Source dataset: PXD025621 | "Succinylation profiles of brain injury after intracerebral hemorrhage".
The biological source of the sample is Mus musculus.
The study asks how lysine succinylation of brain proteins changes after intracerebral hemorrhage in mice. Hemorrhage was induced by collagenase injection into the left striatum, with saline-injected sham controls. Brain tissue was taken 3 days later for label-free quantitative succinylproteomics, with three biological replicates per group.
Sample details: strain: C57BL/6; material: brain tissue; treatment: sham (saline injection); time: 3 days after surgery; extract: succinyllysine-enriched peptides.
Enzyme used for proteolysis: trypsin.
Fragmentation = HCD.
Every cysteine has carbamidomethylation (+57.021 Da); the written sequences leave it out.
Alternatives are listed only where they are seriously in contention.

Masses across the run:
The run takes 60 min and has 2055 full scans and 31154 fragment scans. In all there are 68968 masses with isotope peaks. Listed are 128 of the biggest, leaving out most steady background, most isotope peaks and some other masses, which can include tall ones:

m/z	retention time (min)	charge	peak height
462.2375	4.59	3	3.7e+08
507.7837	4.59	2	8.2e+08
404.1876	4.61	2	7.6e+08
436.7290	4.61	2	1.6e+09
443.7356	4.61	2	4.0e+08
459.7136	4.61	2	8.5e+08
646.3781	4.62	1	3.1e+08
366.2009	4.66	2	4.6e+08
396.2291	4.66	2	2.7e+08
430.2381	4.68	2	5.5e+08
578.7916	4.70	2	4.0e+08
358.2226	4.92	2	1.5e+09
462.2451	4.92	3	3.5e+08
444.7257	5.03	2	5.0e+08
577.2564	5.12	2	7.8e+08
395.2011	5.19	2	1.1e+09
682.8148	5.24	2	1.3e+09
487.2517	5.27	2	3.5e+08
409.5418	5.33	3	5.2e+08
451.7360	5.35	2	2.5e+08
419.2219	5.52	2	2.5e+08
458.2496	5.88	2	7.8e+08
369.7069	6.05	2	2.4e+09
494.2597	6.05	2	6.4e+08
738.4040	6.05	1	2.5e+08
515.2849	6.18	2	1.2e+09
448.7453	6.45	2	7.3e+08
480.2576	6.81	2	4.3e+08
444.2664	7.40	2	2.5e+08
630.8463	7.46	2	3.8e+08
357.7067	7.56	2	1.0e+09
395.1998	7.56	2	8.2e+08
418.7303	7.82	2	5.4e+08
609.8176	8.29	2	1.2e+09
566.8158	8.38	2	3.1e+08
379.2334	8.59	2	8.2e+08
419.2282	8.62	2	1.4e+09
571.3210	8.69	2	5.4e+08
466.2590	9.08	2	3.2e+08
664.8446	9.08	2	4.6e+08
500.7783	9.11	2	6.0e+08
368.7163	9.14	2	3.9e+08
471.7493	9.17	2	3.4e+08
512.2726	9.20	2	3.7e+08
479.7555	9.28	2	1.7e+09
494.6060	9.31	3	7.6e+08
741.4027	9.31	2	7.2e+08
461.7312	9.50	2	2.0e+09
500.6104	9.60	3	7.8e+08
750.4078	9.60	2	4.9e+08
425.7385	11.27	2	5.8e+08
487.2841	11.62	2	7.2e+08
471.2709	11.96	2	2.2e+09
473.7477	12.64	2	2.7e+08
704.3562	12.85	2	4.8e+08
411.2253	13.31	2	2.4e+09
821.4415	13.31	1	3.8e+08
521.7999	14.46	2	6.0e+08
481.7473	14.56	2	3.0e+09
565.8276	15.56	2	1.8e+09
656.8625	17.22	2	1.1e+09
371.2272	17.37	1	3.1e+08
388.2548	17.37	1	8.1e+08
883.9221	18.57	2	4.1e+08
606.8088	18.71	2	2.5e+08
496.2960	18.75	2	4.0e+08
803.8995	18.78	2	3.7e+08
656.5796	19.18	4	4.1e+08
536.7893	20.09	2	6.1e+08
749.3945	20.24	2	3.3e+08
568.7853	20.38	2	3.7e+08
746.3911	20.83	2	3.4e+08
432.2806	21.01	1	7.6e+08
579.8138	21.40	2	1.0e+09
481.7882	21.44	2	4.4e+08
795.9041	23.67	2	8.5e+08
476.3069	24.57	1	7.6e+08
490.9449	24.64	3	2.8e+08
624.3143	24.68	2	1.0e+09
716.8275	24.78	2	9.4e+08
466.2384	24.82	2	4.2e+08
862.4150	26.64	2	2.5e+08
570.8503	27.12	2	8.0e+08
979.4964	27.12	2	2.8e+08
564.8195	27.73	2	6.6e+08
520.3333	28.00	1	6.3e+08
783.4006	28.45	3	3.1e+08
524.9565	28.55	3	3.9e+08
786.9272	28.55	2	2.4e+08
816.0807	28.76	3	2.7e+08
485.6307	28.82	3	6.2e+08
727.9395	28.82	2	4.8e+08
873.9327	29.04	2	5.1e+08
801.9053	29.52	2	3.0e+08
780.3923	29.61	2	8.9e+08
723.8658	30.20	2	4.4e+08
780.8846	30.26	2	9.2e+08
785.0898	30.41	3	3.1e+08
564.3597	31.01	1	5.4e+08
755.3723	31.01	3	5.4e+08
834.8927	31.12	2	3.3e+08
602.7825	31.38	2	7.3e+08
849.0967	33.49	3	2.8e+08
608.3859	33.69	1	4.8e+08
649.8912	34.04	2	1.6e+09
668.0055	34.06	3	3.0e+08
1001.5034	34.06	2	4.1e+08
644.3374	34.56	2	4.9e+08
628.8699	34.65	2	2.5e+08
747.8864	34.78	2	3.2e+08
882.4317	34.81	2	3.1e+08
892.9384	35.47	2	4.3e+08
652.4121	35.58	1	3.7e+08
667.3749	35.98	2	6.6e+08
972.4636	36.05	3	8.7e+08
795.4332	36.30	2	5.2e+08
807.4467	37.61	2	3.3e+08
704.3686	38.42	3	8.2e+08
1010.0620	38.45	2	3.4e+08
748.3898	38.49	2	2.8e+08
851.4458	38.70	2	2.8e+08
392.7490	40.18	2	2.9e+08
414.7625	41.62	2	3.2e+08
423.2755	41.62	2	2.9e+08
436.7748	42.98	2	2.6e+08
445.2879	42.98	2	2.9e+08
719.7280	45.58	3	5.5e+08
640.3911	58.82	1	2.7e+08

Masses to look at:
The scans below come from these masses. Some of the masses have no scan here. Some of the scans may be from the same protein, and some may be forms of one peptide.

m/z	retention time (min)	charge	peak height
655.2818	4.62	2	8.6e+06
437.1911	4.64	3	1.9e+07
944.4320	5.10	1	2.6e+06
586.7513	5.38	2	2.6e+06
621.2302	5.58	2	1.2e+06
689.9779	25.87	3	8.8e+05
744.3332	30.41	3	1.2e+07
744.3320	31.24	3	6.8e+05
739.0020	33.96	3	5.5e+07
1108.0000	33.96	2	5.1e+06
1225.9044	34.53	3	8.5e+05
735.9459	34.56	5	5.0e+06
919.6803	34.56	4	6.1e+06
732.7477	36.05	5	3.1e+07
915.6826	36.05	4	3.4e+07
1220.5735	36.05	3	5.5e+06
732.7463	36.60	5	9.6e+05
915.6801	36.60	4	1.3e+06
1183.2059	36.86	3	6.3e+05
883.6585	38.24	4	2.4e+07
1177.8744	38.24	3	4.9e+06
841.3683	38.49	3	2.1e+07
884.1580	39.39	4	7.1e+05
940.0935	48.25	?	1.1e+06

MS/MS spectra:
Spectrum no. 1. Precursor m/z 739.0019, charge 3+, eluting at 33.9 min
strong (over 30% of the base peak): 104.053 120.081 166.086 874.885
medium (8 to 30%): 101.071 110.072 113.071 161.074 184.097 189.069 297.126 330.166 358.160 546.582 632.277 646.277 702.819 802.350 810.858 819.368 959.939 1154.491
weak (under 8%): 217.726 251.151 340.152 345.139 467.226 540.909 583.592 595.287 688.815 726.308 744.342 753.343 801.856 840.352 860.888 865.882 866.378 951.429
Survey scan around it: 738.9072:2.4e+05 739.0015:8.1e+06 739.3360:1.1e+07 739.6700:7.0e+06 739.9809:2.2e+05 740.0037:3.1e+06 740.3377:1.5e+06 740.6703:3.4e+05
Sequences that fit:
- K(succ)EGSSHNWQHITDQIGMF (90%)
What each peak is:
101.071	immonium Q
104.053	immonium M
110.072	immonium H
120.081	immonium F
161.074	int GM-CO
166.086	y1+
189.069	int GM
251.151	int HI
297.126	y2+
330.166	a2+
340.152	b2-H2O+
345.139	int TDQ
358.160	b2+
467.226	y4+
595.287	y5+
646.277	b10++
702.819	b11++
726.308	b6+
744.342	b12-H2O++
753.343	b12++
801.856	b13-H2O++
802.350	b13-NH3++
810.858	b13++
840.352	b7+
865.882	b14-H2O++
866.378	b14-NH3++
874.885	b14++
951.429	b16-NH3++
959.939	b16++
1154.491	b9+

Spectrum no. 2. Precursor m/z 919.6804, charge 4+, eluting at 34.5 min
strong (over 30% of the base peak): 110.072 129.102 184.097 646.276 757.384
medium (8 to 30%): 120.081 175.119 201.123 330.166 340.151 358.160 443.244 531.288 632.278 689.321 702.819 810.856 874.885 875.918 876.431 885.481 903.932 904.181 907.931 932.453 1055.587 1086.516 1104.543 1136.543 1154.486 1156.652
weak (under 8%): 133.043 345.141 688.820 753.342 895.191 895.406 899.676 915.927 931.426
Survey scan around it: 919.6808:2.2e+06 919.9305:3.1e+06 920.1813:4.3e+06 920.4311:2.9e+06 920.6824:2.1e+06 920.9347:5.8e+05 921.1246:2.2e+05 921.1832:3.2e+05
Against scan 1, this peptide measures about 1460.71 Da heavier. Shared peaks include scan 1's b2+, b9+, b10++, b11++, b12++, b13++ and b14++.
Sequences that fit:
- K(succ)EGSSHNWQHITDQIGM(ox)FCFTGLKPEQVER (90%)
What each peak is:
110.072	immonium H
120.081	immonium F
133.043	immonium C(cam)
175.119	y1+
201.123	a1+
330.166	a2+
340.151	b2-H2O+
345.141	int TDQ
358.160	b2+
443.244	y7++
531.288	y4+
646.276	b10++
702.819	b11++
753.342	b12++
757.384	y6+
810.856	b13++
874.885	b14++
885.481	y7+
907.931	y15++
931.426	b15++
1055.587	y9+
1104.543	y19-CH4SO++
1136.543	y19++
1154.486	b9+

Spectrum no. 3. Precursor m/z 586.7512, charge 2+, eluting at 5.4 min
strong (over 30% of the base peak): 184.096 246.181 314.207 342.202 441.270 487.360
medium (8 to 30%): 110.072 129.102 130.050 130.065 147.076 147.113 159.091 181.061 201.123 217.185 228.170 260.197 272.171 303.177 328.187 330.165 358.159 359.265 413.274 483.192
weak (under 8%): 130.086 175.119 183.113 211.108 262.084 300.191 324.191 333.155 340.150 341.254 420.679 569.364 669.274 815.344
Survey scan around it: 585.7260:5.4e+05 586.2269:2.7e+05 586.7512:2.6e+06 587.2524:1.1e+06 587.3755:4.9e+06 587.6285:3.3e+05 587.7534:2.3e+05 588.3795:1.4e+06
Sequences that fit:
- K(succ)EGSSHNWQ (35%)
- other (65%)
What each peak is:
110.072	immonium H
130.050	y1-NH3+
147.076	y1+
159.091	immonium W
201.123	a1+
330.165	a2+
333.155	y2+
340.150	b2-H2O+
358.159	b2+
420.679	b7++
815.344	y7+

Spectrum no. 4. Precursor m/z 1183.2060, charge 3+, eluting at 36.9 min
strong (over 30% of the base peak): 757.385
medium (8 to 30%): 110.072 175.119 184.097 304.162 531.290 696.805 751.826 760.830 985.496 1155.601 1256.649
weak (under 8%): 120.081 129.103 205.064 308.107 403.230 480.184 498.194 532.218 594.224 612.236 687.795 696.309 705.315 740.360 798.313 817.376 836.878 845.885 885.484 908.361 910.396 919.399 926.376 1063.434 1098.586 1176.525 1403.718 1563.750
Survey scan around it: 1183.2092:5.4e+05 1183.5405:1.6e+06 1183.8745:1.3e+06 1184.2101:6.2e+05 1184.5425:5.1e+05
Compared with scan 2, the neutral mass is about 128.10 Da lighter. The peaks in common include that scan's y1+, y4+ and y6+.
Sequences that fit:
- EGSSHNWQHITDQIGM(ox)FCFTGLK(succ)PEQVER (99%)
What each peak is:
110.072	immonium H
120.081	immonium F
175.119	y1+
205.064	int GM(ox)
304.162	y2+
308.107	int FC
403.230	y3+
480.184	b5-H2O+
498.194	b5+
531.290	y4+
532.218	b9++
594.224	b6-H2O+
612.236	b6+
687.795	b12-H2O++
696.805	b12++
740.360	y6-NH3+
751.826	b13-H2O++
757.385	y6+
760.830	b13++
798.313	b7+
817.376	b14++
836.878	b15-H2O++
845.885	b15++
908.361	b8-H2O+
910.396	b16-H2O++
919.399	b16++
926.376	b8+
985.496	y7+
1063.434	b9+
1098.586	y8+
1155.601	y9+
1176.525	b10+
1256.649	y10+
1403.718	y11+
1563.750	y12+

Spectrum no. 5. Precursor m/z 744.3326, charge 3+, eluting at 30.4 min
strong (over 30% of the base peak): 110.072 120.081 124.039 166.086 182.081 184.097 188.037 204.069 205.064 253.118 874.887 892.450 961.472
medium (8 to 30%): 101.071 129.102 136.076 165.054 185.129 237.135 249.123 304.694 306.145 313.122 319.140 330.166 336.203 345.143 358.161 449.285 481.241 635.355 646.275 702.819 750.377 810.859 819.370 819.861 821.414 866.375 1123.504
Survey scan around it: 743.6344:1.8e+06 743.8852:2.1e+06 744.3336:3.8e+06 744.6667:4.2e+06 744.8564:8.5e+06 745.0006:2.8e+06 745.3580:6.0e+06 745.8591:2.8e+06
Sequences that fit:
- K(succ)EGSSHNWQHITDQIGM(ox)F (40%)
- other (60%)
What each peak is:
101.071	immonium Q
110.072	immonium H
120.081	immonium F
166.086	y1+
249.123	y2-CH4SO+
306.145	y3-CH4SO+
313.122	y2+
330.166	a2+
345.143	int TDQ
358.161	b2+
646.275	b10++
702.819	b11++
810.859	b13++
866.375	b14-NH3++
874.887	b14++

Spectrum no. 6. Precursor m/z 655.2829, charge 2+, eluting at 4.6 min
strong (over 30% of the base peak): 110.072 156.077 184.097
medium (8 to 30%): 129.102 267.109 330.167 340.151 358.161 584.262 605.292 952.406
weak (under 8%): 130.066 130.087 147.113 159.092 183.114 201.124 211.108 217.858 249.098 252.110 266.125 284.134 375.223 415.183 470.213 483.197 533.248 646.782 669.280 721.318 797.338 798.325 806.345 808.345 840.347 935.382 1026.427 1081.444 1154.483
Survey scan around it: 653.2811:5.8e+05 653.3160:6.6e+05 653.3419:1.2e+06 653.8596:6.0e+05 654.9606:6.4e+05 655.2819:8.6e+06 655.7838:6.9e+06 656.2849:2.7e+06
Relative to scan 1, this peptide measures about 905.43 Da lighter. Shared peaks include scan 1's b2+, b7+ and b9+.
Sequences that fit:
- K(succ)EGSSHNWQH (90%)
What each peak is:
110.072	immonium H
156.077	y1+
159.092	immonium W
201.124	a1+
252.110	int HN
266.125	y2-H2O+
267.109	y2-NH3+
284.134	y2+
330.167	a2+
340.151	b2-H2O+
358.161	b2+
415.183	b3+
470.213	y3+
584.262	y4+
721.318	y5+
808.345	y6+
840.347	b7+
935.382	y8-NH3+
952.406	y8+
1026.427	b8+
1081.444	y9+
1154.483	b9+

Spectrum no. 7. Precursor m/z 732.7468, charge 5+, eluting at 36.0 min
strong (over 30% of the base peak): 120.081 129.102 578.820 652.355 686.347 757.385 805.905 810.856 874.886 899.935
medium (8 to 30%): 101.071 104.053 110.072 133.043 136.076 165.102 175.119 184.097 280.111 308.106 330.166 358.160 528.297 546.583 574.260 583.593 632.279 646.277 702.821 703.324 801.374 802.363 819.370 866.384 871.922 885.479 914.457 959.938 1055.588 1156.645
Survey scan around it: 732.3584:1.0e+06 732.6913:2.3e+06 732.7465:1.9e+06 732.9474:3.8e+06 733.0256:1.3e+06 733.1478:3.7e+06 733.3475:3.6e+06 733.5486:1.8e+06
Against scan 2, the neutral mass is about 15.99 Da lighter. Recurring here: that scan's b10++, b11++, b13++, b14++, y1+, y6+, y7+ and y9+. Moved by the same mass, divided by the ion's charge: scan 2's y15++ to 899.935.
Sequences that fit:
- K(succ)EGSSHNWQHITDQIGMFCFTGLKPEQVER (90%)
What each peak is:
101.071	immonium Q
104.053	immonium M
110.072	immonium H
120.081	immonium F
133.043	immonium C(cam)
175.119	y1+
280.111	int FC-CO
308.106	int FC
330.166	a2+
358.160	b2+
528.297	y9++
578.820	y10++
583.593	b14+++
646.277	b10++
652.355	y11++
702.821	b11++
703.324	b11++ isotope
757.385	y6+
805.905	y13++
810.856	b13++
874.886	b14++
885.479	y7+
899.935	y15++
959.938	b16++
1055.588	y9+

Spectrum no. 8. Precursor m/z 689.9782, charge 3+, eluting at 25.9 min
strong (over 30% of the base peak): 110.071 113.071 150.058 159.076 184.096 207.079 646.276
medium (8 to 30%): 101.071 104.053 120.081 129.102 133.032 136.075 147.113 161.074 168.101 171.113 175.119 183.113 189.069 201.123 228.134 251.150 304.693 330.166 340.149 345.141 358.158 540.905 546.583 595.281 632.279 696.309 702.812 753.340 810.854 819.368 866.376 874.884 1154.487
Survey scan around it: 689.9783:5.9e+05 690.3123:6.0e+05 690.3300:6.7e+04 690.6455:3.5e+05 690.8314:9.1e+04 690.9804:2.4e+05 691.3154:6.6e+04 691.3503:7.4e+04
Against scan 1, the neutral mass is about 147.07 Da lighter. Shared peaks include that scan's b2+, b9+, b10++, b11++, b12++, b13++ and b14++. Shifted by that mass: scan 1's y2+ to 150.058 (y1+ here).
Sequences that fit:
- K(succ)EGSSHNWQHITDQIGM (90%)
What each peak is:
101.071	immonium Q
104.053	immonium M
110.071	immonium H
150.058	y1+
171.113	int IG
189.069	y2-H2O+
201.123	a1+
207.079	y2+
251.150	int HI
330.166	a2+
340.149	b2-H2O+
345.141	int TDQ
358.158	b2+
646.276	b10++
702.812	b11++
753.340	b12++
810.854	b13++
866.376	b14-NH3++
874.884	b14++
1154.487	b9+

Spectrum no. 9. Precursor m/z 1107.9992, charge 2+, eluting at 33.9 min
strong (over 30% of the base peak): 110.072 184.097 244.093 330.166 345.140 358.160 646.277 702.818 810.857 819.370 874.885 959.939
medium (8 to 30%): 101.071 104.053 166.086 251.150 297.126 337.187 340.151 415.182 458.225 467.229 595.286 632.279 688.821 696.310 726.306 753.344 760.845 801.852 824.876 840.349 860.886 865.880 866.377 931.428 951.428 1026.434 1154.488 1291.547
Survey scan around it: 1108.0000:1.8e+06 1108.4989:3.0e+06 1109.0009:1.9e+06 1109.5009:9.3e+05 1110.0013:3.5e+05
The same neutral mass as scan 1, at another charge and at about the same time. Shared peaks include scan 1's b12++, b13++, b14++, b16++, y1+, y2+, y4+ and y5+.
Sequences that fit:
- K(succ)EGSSHNWQHITDQIGMF (90%)
What each peak is:
101.071	immonium Q
104.053	immonium M
110.072	immonium H
166.086	y1+
244.093	int DQ
251.150	int HI
297.126	y2+
330.166	a2+
340.151	b2-H2O+
345.140	int TDQ
358.160	b2+
415.182	b3+
458.225	int ITDQ
467.229	y4+
595.286	y5+
646.277	b10++
702.818	b11++
726.306	b6+
753.344	b12++
801.852	b13-H2O++
810.857	b13++
840.349	b7+
865.880	b14-H2O++
866.377	b14-NH3++
874.885	b14++
931.428	b15++
951.428	b16-NH3++
959.939	b16++
1026.434	b8+
1154.488	b9+
1291.547	b10+

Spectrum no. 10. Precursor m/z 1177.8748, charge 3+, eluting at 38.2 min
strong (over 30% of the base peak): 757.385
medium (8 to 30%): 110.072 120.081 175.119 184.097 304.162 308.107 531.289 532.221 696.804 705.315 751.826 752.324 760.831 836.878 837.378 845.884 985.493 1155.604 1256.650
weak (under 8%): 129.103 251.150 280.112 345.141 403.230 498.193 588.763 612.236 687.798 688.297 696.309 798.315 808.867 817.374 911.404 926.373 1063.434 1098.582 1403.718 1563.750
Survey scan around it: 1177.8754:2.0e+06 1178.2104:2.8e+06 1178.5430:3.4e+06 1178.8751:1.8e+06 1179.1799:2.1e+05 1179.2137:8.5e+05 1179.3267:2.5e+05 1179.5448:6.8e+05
Against scan 4, the neutral mass is about 15.99 Da lighter. Recurring here: scan 4's y4+, y6+, y7+, y8+, y9+, y10+, y11+ and y12+. Moved by the same mass, divided by the ion's charge: scan 4's b16++ to 911.404.
Sequences that fit:
- EGSSHNWQHITDQIGMFCFTGLK(succ)PEQVER (99%)
What each peak is:
110.072	immonium H
120.081	immonium F
175.119	y1+
251.150	int HI
280.112	int FC-CO
304.162	y2+
308.107	int FC
345.141	int TDQ
403.230	y3+
498.193	b5+
531.289	y4+
532.221	b9++
588.763	b10++
612.236	b6+
687.798	b12-H2O++
688.297	b12-H2O++ isotope
696.804	b12++
751.826	b13-H2O++
752.324	b13-NH3++
757.385	y6+
760.831	b13++
798.315	b7+
817.374	b14++
836.878	b15-H2O++
837.378	b15-NH3++
845.884	b15++
911.404	b16++
926.373	b8+
985.493	y7+
1063.434	b9+
1098.582	y8+
1155.604	y9+
1256.650	y10+
1403.718	y11+
1563.750	y12+

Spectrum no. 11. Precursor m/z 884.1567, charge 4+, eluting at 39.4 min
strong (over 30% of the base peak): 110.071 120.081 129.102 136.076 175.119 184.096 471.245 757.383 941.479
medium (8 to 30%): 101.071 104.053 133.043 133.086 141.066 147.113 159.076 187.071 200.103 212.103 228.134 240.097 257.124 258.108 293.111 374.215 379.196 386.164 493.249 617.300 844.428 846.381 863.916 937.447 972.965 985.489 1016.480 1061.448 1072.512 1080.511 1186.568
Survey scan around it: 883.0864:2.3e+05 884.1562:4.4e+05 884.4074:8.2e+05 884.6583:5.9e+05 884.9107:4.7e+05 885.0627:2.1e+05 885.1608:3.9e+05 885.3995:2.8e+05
Sequences that fit:
- EGSSHNWQHITDQIGMFCFTGLK(succ)PEQVER as its M+2 isotope (25%)
- EGSSHN(deam)WQHITDQIGMFCFTGLK(succ)PEQVER as its M+1 isotope (10%)
- other (65%)
A deamidated peptide is hard to tell from a heavier isotope of the unmodified one.
What each peak is (first sequence):
101.071	immonium Q
104.053	immonium M
110.071	immonium H
120.081	immonium F
133.043	immonium C(cam)
159.076	a2+
175.119	y1+
187.071	b2+
379.196	y6++
493.249	y7++
757.383	y6+
985.489	y7+

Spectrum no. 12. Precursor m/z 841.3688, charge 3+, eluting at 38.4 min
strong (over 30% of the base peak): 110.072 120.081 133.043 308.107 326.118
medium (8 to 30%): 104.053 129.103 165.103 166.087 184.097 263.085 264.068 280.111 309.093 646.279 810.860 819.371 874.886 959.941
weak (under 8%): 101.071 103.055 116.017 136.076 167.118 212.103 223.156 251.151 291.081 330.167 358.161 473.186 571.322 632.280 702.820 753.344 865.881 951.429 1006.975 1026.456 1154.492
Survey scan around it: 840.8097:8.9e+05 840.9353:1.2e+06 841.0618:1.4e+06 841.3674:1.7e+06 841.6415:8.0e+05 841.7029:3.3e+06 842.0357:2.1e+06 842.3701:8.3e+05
Compared with scan 1, the neutral mass is about 307.10 Da heavier. The peaks in common include scan 1's b9+, b10++, b11++, b12++, b13++, b14++, b16++ and y1+.
Sequences that fit:
- K(succ)EGSSHNWQHITDQIGMFCF (90%)
What each peak is:
101.071	immonium Q
104.053	immonium M
110.072	immonium H
120.081	immonium F
133.043	immonium C(cam)
166.087	y1+
223.156	int HI-CO
251.151	int HI
308.107	y2-H2O+
326.118	y2+
330.167	a2+
358.161	b2+
473.186	y3+
646.279	b10++
702.820	b11++
753.344	b12++
810.860	b13++
865.881	b14-H2O++
874.886	b14++
951.429	b16-NH3++
959.941	b16++
1154.492	b9+

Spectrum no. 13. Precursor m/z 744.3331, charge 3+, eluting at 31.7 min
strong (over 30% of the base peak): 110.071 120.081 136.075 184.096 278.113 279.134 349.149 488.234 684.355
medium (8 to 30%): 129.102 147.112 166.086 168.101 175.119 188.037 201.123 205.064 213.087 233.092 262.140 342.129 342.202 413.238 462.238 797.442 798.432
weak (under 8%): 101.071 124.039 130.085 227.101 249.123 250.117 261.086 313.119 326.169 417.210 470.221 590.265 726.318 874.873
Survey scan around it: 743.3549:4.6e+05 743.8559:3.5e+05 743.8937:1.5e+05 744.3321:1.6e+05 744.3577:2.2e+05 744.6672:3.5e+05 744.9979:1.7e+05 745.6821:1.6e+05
Sequences that fit:
- K(succ)EGSSHNWQHITDQIGM(ox)F (40%)
- other (60%)
What each peak is:
101.071	immonium Q
110.071	immonium H
120.081	immonium F
166.086	y1+
201.123	a1+
249.123	y2-CH4SO+
313.119	y2+
726.318	b6+
874.873	b14++

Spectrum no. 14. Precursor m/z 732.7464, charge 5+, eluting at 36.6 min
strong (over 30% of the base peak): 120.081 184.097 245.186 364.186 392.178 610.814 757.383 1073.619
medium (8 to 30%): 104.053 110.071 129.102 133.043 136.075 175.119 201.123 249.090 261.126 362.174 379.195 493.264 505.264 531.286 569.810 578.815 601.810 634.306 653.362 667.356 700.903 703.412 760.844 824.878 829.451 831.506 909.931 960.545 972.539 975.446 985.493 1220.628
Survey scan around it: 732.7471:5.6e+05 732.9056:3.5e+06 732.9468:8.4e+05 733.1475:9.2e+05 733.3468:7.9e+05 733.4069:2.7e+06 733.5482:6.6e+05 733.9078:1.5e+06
Compared with scan 2, this peptide measures about 16.00 Da lighter. The peaks in common include scan 2's y1+, y4+ and y6+.
Sequences that fit:
- KEGSSHNWQHITDQIGMFCFTGLK(succ)PEQVER (90%)
What each peak is:
104.053	immonium M
110.071	immonium H
120.081	immonium F
133.043	immonium C(cam)
175.119	y1+
379.195	y6++
531.286	y4+
757.383	y6+
760.844	b13++
824.878	b14++
909.931	b16++
975.446	b17++
985.493	y7+

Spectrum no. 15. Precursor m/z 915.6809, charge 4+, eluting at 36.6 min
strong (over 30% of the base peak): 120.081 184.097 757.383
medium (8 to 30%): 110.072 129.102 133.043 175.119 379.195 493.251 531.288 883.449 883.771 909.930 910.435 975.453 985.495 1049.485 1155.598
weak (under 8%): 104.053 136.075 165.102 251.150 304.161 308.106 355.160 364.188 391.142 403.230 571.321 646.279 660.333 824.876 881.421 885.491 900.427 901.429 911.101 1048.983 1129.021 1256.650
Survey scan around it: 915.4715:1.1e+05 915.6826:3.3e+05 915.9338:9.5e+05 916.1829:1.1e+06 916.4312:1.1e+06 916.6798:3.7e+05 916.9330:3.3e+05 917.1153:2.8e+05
The same neutral mass as scan 14, in a different charge state and at about the same time. The peaks in common include that scan's b14++, b16++, b17++, y1+, y4+, y6+, y6++ and y7+.
Sequences that fit:
- KEGSSHNWQHITDQIGMFCFTGLK(succ)PEQVER (99%)
What each peak is:
104.053	immonium M
110.072	immonium H
120.081	immonium F
133.043	immonium C(cam)
175.119	y1+
251.150	int HI
304.161	y2+
308.106	int FC
355.160	int PEQ
379.195	y6++
403.230	y3+
493.251	y7++
531.288	y4+
660.333	y5+
757.383	y6+
824.876	b14++
881.421	b15++
909.930	b16++
910.435	b16++ isotope
975.453	b17++
985.495	y7+
1048.983	b18++
1049.485	b18++ isotope
1155.598	y9+
1256.650	y10+

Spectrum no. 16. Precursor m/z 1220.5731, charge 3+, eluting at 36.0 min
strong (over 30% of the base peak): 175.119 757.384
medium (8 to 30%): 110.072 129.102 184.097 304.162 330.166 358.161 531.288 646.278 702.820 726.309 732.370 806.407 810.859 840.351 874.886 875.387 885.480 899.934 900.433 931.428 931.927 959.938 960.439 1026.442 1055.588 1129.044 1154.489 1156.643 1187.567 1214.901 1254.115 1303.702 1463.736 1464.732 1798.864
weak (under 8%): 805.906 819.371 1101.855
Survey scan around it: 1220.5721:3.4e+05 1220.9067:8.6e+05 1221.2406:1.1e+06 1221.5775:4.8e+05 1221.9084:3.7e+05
Same neutral mass as scan 7, in a different charge state and at about the same time. Recurring here: scan 7's b14++, b16++, y1+, y6+, y7+, y9+, y13++ and y15++.
Sequences that fit:
- K(succ)EGSSHNWQHITDQIGMFCFTGLKPEQVER (99%)
What each peak is:
110.072	immonium H
175.119	y1+
304.162	y2+
330.166	a2+
358.161	b2+
531.288	y4+
646.278	b10++
702.820	b11++
726.309	b6+
732.370	y12++
757.384	y6+
805.906	y13++
806.407	y13++ isotope
810.859	b13++
840.351	b7+
874.886	b14++
875.387	b14++ isotope
885.480	y7+
899.934	y15++
900.433	y15++ isotope
931.428	b15++
931.927	b15++ isotope
959.938	b16++
960.439	b16++ isotope
1055.588	y9+
1154.489	b9+
1156.643	y10+
1214.901	precursor-NH3+++
1303.702	y11+
1463.736	y12+
1464.732	y12+ isotope
1798.864	y15+

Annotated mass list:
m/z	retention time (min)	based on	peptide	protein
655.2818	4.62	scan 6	K(succ)EGSSHNWQH	Got2
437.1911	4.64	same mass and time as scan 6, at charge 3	K(succ)EGSSHNWQH	Got2
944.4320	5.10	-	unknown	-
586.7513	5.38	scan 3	K(succ)EGSSHNWQ (only a guess)	Got2, if the peptide is right
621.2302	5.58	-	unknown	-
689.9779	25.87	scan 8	K(succ)EGSSHNWQHITDQIGM	Got2
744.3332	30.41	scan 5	K(succ)EGSSHNWQHITDQIGM(ox)F (only a guess)	Got2, if the peptide is right
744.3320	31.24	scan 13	K(succ)EGSSHNWQHITDQIGM(ox)F (only a guess)	Got2, if the peptide is right
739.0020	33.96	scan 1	K(succ)EGSSHNWQHITDQIGMF	Got2
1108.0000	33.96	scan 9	K(succ)EGSSHNWQHITDQIGMF	Got2
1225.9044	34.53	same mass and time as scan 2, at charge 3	K(succ)EGSSHNWQHITDQIGM(ox)FCFTGLKPEQVER	Got2
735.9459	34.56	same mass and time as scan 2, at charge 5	K(succ)EGSSHNWQHITDQIGM(ox)FCFTGLKPEQVER	Got2
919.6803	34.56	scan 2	K(succ)EGSSHNWQHITDQIGM(ox)FCFTGLKPEQVER	Got2
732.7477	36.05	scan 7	K(succ)EGSSHNWQHITDQIGMFCFTGLKPEQVER	Got2
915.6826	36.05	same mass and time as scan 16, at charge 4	K(succ)EGSSHNWQHITDQIGMFCFTGLKPEQVER	Got2
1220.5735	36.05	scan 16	K(succ)EGSSHNWQHITDQIGMFCFTGLKPEQVER	Got2
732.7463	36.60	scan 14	KEGSSHNWQHITDQIGMFCFTGLK(succ)PEQVER	Got2
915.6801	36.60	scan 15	KEGSSHNWQHITDQIGMFCFTGLK(succ)PEQVER	Got2
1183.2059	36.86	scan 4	EGSSHNWQHITDQIGM(ox)FCFTGLK(succ)PEQVER	Got2
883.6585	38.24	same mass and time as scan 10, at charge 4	EGSSHNWQHITDQIGMFCFTGLK(succ)PEQVER	Got2
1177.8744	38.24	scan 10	EGSSHNWQHITDQIGMFCFTGLK(succ)PEQVER	Got2
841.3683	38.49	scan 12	K(succ)EGSSHNWQHITDQIGMFCF	Got2
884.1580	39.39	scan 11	EGSSHNWQHITDQIGMFCFTGLK(succ)PEQVER as its M+2 isotope (only a guess)	Got2, if the peptide is right
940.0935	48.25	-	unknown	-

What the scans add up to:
- Scans 1, 2, 4, 6, 7, 8, 9, 10, 12, 14, 15 and 16: 6 peptides of Aspartate aminotransferase, mitochondrial (Got2, P05202). These scans cover residues 364-393 of its 430 residues. Scans 3, 5, 11 and 13 may belong here too.